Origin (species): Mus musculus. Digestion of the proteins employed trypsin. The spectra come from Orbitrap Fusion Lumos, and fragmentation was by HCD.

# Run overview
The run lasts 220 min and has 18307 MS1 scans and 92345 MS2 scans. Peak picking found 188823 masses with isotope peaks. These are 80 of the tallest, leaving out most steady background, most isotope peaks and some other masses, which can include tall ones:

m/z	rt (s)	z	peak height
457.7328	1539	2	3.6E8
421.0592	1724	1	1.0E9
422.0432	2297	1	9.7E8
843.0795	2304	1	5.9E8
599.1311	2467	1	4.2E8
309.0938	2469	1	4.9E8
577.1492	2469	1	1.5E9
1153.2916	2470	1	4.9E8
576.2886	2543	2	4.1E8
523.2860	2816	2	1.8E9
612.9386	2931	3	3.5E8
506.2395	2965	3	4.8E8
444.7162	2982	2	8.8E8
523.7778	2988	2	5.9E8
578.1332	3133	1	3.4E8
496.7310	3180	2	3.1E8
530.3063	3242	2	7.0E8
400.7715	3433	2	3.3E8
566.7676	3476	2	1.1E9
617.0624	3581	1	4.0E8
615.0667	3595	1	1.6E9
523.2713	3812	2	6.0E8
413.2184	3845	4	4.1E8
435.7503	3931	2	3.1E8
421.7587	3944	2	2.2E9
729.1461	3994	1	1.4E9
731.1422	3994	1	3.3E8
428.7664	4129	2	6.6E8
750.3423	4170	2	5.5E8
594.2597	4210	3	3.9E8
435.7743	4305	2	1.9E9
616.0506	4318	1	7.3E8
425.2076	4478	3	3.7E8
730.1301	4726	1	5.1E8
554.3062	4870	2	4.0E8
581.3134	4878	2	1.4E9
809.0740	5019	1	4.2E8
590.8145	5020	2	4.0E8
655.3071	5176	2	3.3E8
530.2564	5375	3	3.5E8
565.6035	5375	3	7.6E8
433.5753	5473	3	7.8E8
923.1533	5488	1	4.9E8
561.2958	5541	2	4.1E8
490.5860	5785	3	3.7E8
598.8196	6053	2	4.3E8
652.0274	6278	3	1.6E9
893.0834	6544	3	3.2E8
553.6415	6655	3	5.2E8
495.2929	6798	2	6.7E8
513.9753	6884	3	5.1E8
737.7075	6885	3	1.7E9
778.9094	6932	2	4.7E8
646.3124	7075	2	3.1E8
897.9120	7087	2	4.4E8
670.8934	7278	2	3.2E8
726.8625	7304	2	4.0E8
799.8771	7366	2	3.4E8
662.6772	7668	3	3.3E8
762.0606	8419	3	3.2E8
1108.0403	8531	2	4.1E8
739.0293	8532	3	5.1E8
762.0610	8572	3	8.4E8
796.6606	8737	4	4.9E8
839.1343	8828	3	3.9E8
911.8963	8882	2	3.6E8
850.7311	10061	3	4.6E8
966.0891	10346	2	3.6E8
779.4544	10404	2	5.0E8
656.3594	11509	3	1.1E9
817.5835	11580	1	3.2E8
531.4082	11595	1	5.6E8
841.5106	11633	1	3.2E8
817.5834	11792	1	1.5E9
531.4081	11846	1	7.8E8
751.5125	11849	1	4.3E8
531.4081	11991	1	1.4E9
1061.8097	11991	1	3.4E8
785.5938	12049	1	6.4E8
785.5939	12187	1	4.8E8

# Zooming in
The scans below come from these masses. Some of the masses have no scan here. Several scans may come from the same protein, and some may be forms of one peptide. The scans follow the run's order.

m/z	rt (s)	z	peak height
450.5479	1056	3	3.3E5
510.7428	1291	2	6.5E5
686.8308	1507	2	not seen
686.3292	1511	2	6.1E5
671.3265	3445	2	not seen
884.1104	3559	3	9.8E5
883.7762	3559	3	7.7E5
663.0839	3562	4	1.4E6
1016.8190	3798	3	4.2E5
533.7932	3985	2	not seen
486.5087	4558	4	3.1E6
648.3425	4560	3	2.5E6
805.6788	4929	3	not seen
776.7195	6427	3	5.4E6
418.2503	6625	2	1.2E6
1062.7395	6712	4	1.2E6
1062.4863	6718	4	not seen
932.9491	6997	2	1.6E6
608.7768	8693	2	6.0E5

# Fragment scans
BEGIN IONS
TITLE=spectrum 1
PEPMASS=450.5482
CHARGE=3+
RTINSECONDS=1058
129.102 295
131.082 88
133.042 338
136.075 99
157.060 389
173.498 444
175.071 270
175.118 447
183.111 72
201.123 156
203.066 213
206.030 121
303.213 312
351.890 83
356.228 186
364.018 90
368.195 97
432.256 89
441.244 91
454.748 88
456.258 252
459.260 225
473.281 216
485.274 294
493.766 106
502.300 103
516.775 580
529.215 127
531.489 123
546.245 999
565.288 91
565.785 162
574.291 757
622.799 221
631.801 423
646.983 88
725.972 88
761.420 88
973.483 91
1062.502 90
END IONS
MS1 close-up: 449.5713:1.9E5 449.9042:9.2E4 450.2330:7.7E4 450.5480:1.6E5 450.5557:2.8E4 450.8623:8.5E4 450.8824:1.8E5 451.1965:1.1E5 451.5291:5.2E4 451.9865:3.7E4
Ranked matches:
  SDDN[+0.9840]RESLEKR [high]
Protein: UMP-CMP kinase (Cmpk1, Q9DBP5)
Fragment ions:
175.071: a2
175.118: y1
183.111: internal SL-H2O
201.123: internal SL
203.066: b2
303.213: y2
432.256: y3
459.260: y7 2+
516.775: y8 2+
565.288: y9-H2O 2+
574.291: y9 2+
622.799: y10-H2O 2+
631.801: y10 2+
761.420: y6

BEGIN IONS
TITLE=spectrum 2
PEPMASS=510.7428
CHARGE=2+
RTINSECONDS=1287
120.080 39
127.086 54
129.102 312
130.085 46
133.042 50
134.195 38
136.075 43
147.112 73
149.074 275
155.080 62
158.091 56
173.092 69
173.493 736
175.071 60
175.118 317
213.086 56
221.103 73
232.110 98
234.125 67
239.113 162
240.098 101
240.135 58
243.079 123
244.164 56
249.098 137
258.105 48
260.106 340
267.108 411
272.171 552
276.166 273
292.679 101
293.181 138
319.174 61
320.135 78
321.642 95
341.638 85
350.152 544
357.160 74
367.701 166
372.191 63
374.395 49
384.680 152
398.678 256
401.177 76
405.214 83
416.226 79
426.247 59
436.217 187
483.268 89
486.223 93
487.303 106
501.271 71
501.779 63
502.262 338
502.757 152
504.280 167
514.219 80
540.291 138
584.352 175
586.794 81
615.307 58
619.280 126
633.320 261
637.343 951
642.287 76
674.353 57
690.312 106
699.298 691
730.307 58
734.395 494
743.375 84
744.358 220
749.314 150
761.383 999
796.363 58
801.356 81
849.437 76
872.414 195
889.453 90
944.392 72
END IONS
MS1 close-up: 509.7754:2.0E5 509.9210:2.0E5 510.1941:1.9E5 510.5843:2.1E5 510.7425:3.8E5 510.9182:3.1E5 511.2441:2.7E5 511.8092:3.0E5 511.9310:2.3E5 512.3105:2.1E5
Ranked matches:
  MQQEVETR [high]
Protein: Kinesin-like protein KIF16B (Kif16b, B1AVY7)
Fragment ions:
158.091: y1-NH3
175.118: y1
232.110: a2
243.079: b2-NH3
260.106: b2
276.166: y2
372.191: y6-H2O 2+
405.214: y3
436.217: y7-H2O 2+
486.223: internal QEVE
504.280: y4
615.307: y5-H2O
633.320: y5
743.375: y6-H2O
744.358: y6-NH3
761.383: y6
872.414: y7-NH3
889.453: y7

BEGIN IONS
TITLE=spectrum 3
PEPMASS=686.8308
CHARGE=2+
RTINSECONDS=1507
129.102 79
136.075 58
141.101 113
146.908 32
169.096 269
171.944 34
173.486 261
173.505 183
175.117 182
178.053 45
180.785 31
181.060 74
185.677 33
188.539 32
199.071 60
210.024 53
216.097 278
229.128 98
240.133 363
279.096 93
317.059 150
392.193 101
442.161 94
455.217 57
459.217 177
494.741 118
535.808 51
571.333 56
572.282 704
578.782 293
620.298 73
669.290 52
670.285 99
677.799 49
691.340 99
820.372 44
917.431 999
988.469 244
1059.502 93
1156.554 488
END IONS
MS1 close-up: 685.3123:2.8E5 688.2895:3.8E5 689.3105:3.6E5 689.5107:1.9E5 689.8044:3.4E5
Ranked matches:
  SQPAAPEASQTER isolated at M+1 [high]
Protein: DENN domain-containing protein 1B (Dennd1b, Q3U1T9)
Fragment ions:
141.101: internal PA-CO
169.096: internal PA
175.117: y1
199.071: b2-NH3
216.097: b2
240.133: internal PAA
455.217: b5
459.217: y8 2+
494.741: y9 2+
578.782: y11 2+
620.298: y5
691.340: y6
820.372: y7
917.431: y8
988.469: y9
1059.502: y10
1156.554: y11

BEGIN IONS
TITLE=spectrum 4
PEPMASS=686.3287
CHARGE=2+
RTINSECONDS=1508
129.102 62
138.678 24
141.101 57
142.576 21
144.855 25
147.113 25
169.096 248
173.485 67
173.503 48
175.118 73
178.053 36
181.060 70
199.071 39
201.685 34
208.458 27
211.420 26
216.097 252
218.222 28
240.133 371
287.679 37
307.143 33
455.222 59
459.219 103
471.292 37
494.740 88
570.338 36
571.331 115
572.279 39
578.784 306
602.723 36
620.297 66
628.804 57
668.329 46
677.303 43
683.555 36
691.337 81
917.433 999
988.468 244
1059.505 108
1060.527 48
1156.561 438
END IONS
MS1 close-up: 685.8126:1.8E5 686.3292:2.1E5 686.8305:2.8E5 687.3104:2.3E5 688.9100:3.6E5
Ranked matches:
  SQPAAPEASQTER [high]
Protein: DENN domain-containing protein 1B (Dennd1b, Q3U1T9)
Fragment ions:
141.101: internal PA-CO
169.096: internal PA
175.118: y1
199.071: b2-NH3
216.097: b2
240.133: internal PAA
455.222: b5
459.219: y8 2+
494.740: y9 2+
578.784: y11 2+
620.297: y5
691.337: y6
917.433: y8
988.468: y9
1059.505: y10
1156.561: y11

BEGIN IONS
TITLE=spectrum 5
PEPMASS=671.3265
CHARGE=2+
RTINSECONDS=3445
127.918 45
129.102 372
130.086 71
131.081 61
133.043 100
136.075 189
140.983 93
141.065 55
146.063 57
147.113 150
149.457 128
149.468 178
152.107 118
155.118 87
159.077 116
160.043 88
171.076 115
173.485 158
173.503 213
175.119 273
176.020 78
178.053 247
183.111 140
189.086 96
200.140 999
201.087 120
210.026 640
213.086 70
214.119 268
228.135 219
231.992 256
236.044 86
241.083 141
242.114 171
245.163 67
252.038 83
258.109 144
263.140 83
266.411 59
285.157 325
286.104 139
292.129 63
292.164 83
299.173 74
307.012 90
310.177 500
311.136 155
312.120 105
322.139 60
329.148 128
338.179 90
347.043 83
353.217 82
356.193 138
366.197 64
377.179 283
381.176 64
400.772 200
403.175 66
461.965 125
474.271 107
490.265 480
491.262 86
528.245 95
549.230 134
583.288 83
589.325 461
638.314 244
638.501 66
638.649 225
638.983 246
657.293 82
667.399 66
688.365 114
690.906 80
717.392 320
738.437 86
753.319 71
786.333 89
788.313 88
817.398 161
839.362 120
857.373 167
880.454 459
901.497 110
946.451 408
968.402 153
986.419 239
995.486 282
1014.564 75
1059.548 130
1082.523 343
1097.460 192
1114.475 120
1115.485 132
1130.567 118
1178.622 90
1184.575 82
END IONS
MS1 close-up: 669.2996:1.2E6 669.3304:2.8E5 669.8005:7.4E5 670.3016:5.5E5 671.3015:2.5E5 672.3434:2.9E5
Ranked matches: no peptide assigned
Several fragments fit a peptide of similar m/z: ASTSDYQVISDR (2+, m/z 671.32): b2 159.077, y1 175.119, y3 377.179, y4 490.265, y6 717.392, y7 880.454, y8 995.486

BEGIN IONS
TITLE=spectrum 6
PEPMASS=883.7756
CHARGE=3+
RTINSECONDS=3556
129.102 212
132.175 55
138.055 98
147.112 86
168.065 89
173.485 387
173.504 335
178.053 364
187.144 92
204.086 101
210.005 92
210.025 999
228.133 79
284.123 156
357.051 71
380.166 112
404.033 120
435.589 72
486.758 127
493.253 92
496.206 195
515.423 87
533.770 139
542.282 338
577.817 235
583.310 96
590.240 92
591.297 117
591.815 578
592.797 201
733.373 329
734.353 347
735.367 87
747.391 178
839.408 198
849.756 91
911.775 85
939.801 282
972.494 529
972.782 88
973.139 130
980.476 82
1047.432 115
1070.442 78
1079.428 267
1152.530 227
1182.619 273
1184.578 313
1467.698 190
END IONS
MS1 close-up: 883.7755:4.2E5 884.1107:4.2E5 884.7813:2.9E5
Ranked matches:
  KLEGNRQEQVPGEPDPQGVSEVEK [fairly high]
Protein: Opioid growth factor receptor (Ogfr, Q99PG2)
Fragment ions:
129.102: y1-H2O
147.112: y1
228.133: internal QV
284.123: internal PGE
486.758: y9 2+
496.206: internal PGEPD
533.770: b9-NH3 2+
542.282: b9 2+
583.310: b10-NH3 2+
591.297: y5
591.815: b10 2+
592.797: y11 2+
733.373: b13 2+
734.353: y14 2+
747.391: y7
839.408: b15 2+
972.494: y9
980.476: b18 2+
1182.619: b10
1184.578: y11
1467.698: y14

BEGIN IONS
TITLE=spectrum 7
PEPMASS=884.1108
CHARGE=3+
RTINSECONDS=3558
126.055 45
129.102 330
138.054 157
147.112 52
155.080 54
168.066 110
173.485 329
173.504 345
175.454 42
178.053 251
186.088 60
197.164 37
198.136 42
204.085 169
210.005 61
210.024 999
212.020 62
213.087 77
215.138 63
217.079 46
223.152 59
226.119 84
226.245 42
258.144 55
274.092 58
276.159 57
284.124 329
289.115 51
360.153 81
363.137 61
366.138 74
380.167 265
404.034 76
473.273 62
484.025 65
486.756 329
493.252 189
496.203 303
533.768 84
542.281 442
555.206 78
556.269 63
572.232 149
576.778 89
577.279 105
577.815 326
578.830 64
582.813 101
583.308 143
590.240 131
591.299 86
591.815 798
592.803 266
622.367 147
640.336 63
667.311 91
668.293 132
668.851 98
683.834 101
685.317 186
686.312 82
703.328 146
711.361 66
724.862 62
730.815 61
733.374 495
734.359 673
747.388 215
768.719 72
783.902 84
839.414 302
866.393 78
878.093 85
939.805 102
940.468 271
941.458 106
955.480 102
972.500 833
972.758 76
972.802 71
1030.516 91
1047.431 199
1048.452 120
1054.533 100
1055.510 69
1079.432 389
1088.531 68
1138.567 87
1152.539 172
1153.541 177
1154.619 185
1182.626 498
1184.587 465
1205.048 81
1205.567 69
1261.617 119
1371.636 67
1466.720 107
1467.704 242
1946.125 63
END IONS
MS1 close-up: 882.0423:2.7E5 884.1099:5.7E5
Ranked matches:
  KLEGNRQEQVPGEPDPQGVSEVEK isolated at M+1 [high]
Protein: Opioid growth factor receptor (Ogfr, Q99PG2)
Fragment ions:
129.102: y1-H2O
147.112: y1
258.144: y2-H2O
276.159: y2
284.124: internal PGE
486.756: y9 2+
496.203: internal PGEPD
533.768: b9-NH3 2+
542.281: b9 2+
582.813: b10-H2O 2+
583.308: b10-NH3 2+
591.299: y5
591.815: b10 2+
592.803: y11 2+
640.336: b11 2+
668.851: b12 2+
724.862: b13-NH3 2+
733.374: b13 2+
734.359: y14 2+
747.388: y7
839.414: b15 2+
878.093: p-NH3 3+
955.480: b8
972.500: y9
1054.533: y19 2+
1182.626: b10
1184.587: y11
1467.704: y14

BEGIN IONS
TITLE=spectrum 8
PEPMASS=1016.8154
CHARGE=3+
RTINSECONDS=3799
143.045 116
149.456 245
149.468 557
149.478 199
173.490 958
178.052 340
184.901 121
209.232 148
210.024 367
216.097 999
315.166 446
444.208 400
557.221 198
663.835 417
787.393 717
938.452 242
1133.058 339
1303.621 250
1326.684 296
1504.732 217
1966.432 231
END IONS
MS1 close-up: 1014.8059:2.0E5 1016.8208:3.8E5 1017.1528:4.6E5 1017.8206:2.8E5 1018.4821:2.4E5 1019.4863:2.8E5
Ranked matches:
  SQVEPEDPKSQVGPEDPQSQVGPEQAASK [low]
Protein: Opioid growth factor receptor (Ogfr, Q99PG2), if the peptide is right
Fragment ions:
216.097: b2
315.166: b3
444.208: b4
663.835: y13 2+
787.393: y8

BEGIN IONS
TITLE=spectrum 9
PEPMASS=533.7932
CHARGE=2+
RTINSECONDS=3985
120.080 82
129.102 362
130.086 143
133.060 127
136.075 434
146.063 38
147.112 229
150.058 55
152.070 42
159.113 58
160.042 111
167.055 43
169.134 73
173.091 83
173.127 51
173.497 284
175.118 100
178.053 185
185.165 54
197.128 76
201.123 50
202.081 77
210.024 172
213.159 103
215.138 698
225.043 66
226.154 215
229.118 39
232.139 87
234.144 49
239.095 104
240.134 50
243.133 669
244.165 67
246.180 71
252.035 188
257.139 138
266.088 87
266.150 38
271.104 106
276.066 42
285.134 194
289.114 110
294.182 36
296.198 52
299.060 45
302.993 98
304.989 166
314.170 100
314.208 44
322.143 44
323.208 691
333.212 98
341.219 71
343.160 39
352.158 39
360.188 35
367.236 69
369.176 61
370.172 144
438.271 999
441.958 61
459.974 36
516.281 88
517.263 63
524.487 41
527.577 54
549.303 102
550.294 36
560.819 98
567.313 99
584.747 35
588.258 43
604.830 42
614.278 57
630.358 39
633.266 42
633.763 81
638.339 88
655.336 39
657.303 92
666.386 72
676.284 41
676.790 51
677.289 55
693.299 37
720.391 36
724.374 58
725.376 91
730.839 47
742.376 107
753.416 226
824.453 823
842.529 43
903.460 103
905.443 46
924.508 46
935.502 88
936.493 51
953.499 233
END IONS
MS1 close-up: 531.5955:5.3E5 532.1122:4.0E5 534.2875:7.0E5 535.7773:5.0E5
Ranked matches:
  IEASVEPPKP [high]
Protein: Opioid growth factor receptor (Ogfr, Q99PG2)
Fragment ions:
215.138: a2
226.154: y2-H2O
243.133: b2
244.165: y2
314.170: b3
323.208: y3-H2O
341.219: y3
438.271: y4
549.303: y5-H2O
550.294: y5-NH3
567.313: y5
666.386: y6
753.416: y7
824.453: y8
953.499: y9

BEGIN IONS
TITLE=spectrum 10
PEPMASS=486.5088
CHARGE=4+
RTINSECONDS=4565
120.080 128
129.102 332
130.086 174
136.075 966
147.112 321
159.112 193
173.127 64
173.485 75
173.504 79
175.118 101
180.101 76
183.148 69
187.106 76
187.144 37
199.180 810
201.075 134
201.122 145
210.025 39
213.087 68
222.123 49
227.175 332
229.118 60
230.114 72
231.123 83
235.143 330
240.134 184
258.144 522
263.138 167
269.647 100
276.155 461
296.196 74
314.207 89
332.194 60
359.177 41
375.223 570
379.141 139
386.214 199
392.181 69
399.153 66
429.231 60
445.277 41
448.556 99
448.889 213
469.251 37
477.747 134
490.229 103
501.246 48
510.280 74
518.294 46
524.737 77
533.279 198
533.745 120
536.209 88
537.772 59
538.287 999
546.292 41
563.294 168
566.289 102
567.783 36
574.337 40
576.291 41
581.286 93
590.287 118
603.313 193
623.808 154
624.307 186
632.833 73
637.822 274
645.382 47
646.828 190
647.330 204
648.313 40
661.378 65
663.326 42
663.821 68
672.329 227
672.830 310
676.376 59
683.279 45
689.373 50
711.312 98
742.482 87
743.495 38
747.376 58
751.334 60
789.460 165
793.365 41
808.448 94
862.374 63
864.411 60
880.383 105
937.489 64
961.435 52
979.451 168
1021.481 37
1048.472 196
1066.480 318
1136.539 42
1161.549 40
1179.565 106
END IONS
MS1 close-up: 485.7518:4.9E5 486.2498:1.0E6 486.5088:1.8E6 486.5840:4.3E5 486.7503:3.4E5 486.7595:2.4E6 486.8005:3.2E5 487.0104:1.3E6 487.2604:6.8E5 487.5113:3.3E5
Ranked matches:
  ILSVEKHPDADSLYVEK [high]
Protein: Tyrosine--tRNA ligase, cytoplasmic (Yars1, Q91WQ3)
Fragment ions:
129.102: y1-H2O
130.086: y1-NH3
136.075: imm(Y)
147.112: y1
159.112: internal SV-CO
173.127: internal LS-CO
187.106: internal SV
199.180: a2
201.122: internal LS
213.087: internal PD
227.175: b2
229.118: internal VE
235.143: internal YV-CO
258.144: y2-H2O
263.138: internal YV
269.647: y4 2+
276.155: y2
296.196: b3-H2O
314.207: b3
375.223: y3
392.181: internal YVE
399.153: internal PDAD
429.231: internal LSVE
469.251: b13 3+
510.280: b9 2+
538.287: y4
603.313: b11 2+
637.822: b12-H2O 2+
646.828: b12 2+
647.330: b12 2+ isotope
789.460: b7-H2O
1021.481: y9-H2O
1136.539: y10

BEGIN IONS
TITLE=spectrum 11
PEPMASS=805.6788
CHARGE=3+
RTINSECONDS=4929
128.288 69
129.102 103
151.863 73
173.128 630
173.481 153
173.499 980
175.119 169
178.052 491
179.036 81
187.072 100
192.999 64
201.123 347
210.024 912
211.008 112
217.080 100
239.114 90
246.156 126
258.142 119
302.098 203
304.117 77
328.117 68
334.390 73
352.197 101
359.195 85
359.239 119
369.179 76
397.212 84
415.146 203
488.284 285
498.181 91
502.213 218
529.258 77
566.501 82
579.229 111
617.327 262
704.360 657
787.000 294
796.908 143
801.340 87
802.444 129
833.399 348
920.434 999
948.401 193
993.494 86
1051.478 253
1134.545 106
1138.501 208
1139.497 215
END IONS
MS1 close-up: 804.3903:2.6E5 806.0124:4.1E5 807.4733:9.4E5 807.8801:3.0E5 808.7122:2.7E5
Ranked matches:
  SLGEDPDSDTTGTSMSESEELAR isolated at M+1 [high]
Protein: Opioid growth factor receptor (Ogfr, Q99PG2)
Fragment ions:
173.128: a2
175.119: y1
187.072: internal GE
201.123: b2
217.080: internal DT
246.156: y2
258.142: b3
302.098: internal GED
304.117: internal SDT
359.239: y3
369.179: b4-H2O
415.146: internal DPDS
488.284: y4
502.213: b5
617.327: y5
704.360: y6
833.399: y7
920.434: y8
948.401: y18-NH3 2+
1051.478: y9
1138.501: y10
1139.497: y10 isotope

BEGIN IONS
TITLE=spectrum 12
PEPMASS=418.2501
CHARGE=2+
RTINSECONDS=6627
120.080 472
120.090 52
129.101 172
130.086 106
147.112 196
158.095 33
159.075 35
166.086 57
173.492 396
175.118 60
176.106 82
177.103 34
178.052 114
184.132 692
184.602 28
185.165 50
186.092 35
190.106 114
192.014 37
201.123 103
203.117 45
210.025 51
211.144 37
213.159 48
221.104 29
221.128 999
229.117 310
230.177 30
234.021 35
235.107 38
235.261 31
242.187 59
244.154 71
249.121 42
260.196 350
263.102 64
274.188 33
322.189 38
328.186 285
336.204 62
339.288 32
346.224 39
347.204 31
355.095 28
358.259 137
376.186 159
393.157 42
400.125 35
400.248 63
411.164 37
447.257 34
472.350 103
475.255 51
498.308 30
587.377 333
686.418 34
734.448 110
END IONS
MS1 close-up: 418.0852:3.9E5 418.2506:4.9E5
Ranked matches:
  TFDLVLK [fairly high]
Protein: DENN domain-containing protein 1B (Dennd1b, Q3U1T9)
Fragment ions:
120.080: imm(F)
129.101: y1-H2O
130.086: y1-NH3
147.112: y1
221.128: a2
242.187: y2-H2O
249.121: b2
260.196: y2
328.186: internal DLV
376.186: internal FDL
472.350: y4
475.255: internal FDLV
587.377: y5
734.448: y6

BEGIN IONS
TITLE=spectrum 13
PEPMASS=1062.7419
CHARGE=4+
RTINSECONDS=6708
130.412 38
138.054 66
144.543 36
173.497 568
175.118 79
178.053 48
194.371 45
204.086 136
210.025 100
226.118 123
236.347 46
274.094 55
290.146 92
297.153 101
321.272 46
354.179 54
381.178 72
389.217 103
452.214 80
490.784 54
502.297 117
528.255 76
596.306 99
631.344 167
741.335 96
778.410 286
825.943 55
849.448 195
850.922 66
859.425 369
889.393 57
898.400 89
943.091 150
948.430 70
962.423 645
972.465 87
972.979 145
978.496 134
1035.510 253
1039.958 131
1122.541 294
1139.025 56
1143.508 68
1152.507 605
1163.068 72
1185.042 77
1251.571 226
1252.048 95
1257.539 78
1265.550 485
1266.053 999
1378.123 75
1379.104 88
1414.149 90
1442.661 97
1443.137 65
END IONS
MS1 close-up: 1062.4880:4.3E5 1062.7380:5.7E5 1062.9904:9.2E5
Ranked matches:
  RAGQDSEPEPEREPESEPGPEPEPQAGLESGEAFEIVDR isolated at M+1 [fairly high]
Protein: RUN and FYVE domain-containing protein 1 (Rufy1, Q8BIJ7)
Fragment ions:
175.118: y1
226.118: internal PQ
290.146: y2
354.179: internal PQAG
381.178: internal EPGP
389.217: y3
452.214: internal PEPQ
502.297: y4
528.255: b5
596.306: internal PQAGLE
631.344: y5
741.335: b13 2+
778.410: y6
849.448: y7
850.922: y16-NH3 2+
859.425: y16 2+
889.393: b16-NH3 2+
962.423: b17 2+
972.465: y18 2+
978.496: y8
1035.510: y9
1122.541: y10
1143.508: b21-H2O 2+
1152.507: b21 2+
1251.571: y11
1265.550: b23 2+
1266.053: b23 2+ isotope
1378.123: b25 2+

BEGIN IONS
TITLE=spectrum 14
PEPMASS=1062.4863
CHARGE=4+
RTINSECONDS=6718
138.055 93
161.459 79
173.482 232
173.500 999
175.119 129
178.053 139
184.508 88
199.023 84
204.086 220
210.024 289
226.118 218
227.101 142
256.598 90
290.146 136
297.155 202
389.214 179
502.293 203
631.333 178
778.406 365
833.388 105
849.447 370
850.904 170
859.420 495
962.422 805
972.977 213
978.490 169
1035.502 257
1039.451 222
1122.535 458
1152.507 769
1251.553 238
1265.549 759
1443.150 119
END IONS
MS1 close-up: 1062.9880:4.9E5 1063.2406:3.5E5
Ranked matches:
  RAGQDSEPEPEREPESEPGPEPEPQAGLESGEAFEIVDR [fairly high]
Protein: RUN and FYVE domain-containing protein 1 (Rufy1, Q8BIJ7)
Fragment ions:
175.119: y1
226.118: internal PQ
227.101: internal EP
290.146: y2
297.155: internal PQA
389.214: y3
502.293: y4
631.333: y5
778.406: y6
849.447: y7
850.904: y16-NH3 2+
859.420: y16 2+
962.422: b17 2+
978.490: y8
1035.502: y9
1039.451: b19 2+
1122.535: y10
1152.507: b21 2+
1265.549: b23 2+

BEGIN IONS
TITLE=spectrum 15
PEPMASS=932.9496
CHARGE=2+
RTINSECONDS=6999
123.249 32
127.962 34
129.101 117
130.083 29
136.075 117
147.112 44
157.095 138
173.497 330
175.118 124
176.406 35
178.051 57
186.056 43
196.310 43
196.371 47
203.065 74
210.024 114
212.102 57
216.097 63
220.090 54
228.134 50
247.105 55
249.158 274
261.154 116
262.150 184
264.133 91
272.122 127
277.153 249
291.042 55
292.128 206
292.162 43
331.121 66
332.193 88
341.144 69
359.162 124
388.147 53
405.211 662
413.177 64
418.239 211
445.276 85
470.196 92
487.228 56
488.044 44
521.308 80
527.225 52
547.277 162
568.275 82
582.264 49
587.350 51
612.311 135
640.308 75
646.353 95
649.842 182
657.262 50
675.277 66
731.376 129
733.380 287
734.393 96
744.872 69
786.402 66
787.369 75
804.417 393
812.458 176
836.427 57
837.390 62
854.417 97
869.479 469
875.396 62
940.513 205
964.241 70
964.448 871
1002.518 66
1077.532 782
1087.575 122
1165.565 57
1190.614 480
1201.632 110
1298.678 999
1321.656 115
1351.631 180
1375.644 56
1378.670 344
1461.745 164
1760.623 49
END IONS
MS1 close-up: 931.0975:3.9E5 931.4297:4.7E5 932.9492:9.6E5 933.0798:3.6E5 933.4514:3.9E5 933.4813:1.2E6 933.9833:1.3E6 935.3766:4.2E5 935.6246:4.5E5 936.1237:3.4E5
Ranked matches:
  GVDSQGMLLC[+57.0215]ASVEGVSR [high]
Protein: Tyrosine--tRNA ligase, cytoplasmic (Yars1, Q91WQ3)
Fragment ions:
129.101: a2
157.095: b2
175.118: y1
203.065: internal DS
216.097: internal SQ
262.150: y2
272.122: b3
331.121: internal DSQ
341.144: b4-H2O
388.147: internal DSQG
418.239: y4
547.277: y5
646.353: y6
657.262: b7-H2O
675.277: b7
733.380: y7
744.872: y14-H2O 2+
786.402: y8-H2O
804.417: y8
964.448: y9
1077.532: y10
1190.614: y11
1321.656: y12
1378.670: y13
Another precursor seems to contribute: LYQYPNFAGPQAALANK (2+, m/z 933.48): y1 147.112, y2 261.154, b2 277.153, y3 332.193, b3 405.211, y4 445.276, b4 568.275, y6 587.350, y8 812.458, y9 869.479, y10 940.513, y12 1201.632, y13 1298.678, y14 1461.745

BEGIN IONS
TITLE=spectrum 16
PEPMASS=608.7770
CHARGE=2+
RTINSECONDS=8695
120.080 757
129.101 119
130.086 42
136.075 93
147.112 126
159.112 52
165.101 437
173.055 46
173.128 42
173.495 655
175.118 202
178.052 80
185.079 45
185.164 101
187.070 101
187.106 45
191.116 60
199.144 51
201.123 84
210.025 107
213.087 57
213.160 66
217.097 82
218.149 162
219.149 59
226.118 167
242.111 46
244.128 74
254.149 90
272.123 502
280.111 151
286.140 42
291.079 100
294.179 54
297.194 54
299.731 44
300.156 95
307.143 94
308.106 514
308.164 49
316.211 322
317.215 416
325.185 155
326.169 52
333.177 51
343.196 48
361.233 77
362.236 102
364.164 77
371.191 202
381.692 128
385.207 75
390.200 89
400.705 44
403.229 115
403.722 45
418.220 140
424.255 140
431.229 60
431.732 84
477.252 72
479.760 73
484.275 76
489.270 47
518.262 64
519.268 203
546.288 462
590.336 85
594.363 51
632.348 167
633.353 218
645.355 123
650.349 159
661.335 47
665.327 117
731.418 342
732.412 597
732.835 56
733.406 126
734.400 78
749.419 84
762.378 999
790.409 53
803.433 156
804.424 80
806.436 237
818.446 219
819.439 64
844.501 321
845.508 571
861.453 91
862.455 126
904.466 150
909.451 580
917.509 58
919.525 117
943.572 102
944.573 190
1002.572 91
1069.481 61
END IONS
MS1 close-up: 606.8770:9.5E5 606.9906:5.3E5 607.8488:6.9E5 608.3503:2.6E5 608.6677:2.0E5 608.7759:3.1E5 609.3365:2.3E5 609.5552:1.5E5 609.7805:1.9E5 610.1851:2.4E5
Ranked matches:
  FC[+57.0215]FPFDVER [high]
Protein: DENN domain-containing protein 1B (Dennd1b, Q3U1T9)
Fragment ions:
120.080: imm(F)
175.118: y1
280.111: a2
308.106: b2
381.692: y6 2+
403.229: y3
518.262: y4
665.327: y5
762.378: y6
909.451: y7
1069.481: y8
Another precursor seems to contribute: DALVDIIGIC[+57.0215]K (2+, m/z 608.83): y1 147.112, b2 187.070, b3 300.156, y2 307.143, y4 477.252, y5 590.336, y7 818.446, y8 917.509

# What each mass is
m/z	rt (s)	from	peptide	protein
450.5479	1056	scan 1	SDDN[+0.9840]RESLEKR	Cmpk1
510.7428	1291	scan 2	MQQEVETR	Kif16b
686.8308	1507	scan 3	SQPAAPEASQTER isolated at M+1	Dennd1b
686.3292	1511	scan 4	SQPAAPEASQTER	Dennd1b
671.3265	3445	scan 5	not assigned	-
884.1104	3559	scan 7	KLEGNRQEQVPGEPDPQGVSEVEK isolated at M+1	Ogfr
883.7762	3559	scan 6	KLEGNRQEQVPGEPDPQGVSEVEK	Ogfr
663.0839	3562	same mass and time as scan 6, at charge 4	KLEGNRQEQVPGEPDPQGVSEVEK	Ogfr
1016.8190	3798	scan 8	SQVEPEDPKSQVGPEDPQSQVGPEQAASK (uncertain)	Ogfr, if the peptide is right
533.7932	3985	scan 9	IEASVEPPKP	Ogfr
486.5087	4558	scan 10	ILSVEKHPDADSLYVEK	Yars1
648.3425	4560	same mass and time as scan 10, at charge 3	ILSVEKHPDADSLYVEK	Yars1
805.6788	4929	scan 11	SLGEDPDSDTTGTSMSESEELAR isolated at M+1	Ogfr
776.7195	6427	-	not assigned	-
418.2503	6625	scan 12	TFDLVLK	Dennd1b
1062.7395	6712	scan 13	RAGQDSEPEPEREPESEPGPEPEPQAGLESGEAFEIVDR isolated at M+1	Rufy1
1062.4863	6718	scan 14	RAGQDSEPEPEREPESEPGPEPEPQAGLESGEAFEIVDR	Rufy1
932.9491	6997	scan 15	GVDSQGMLLC[+57.0215]ASVEGVSR	Yars1
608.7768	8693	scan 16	FC[+57.0215]FPFDVER	Dennd1b

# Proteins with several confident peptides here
- Scans 3, 4, 12 and 16: 3 peptides of DENN domain-containing protein 1B (Dennd1b, Q3U1T9). These scans cover residues 12-18, 51-59 and 674-686 of its 766 residues.
- Scans 6, 7, 9 and 11: 3 peptides of Opioid growth factor receptor (Ogfr, Q99PG2). These scans cover residues 369-392 and 601-633 of its 633 residues. Scan 8 may belong here too.
- Scans 10 and 15: 2 peptides of Tyrosine--tRNA ligase, cytoplasmic (Yars1, Q91WQ3). These scans cover residues 375-391 and 433-450 of its 528 residues.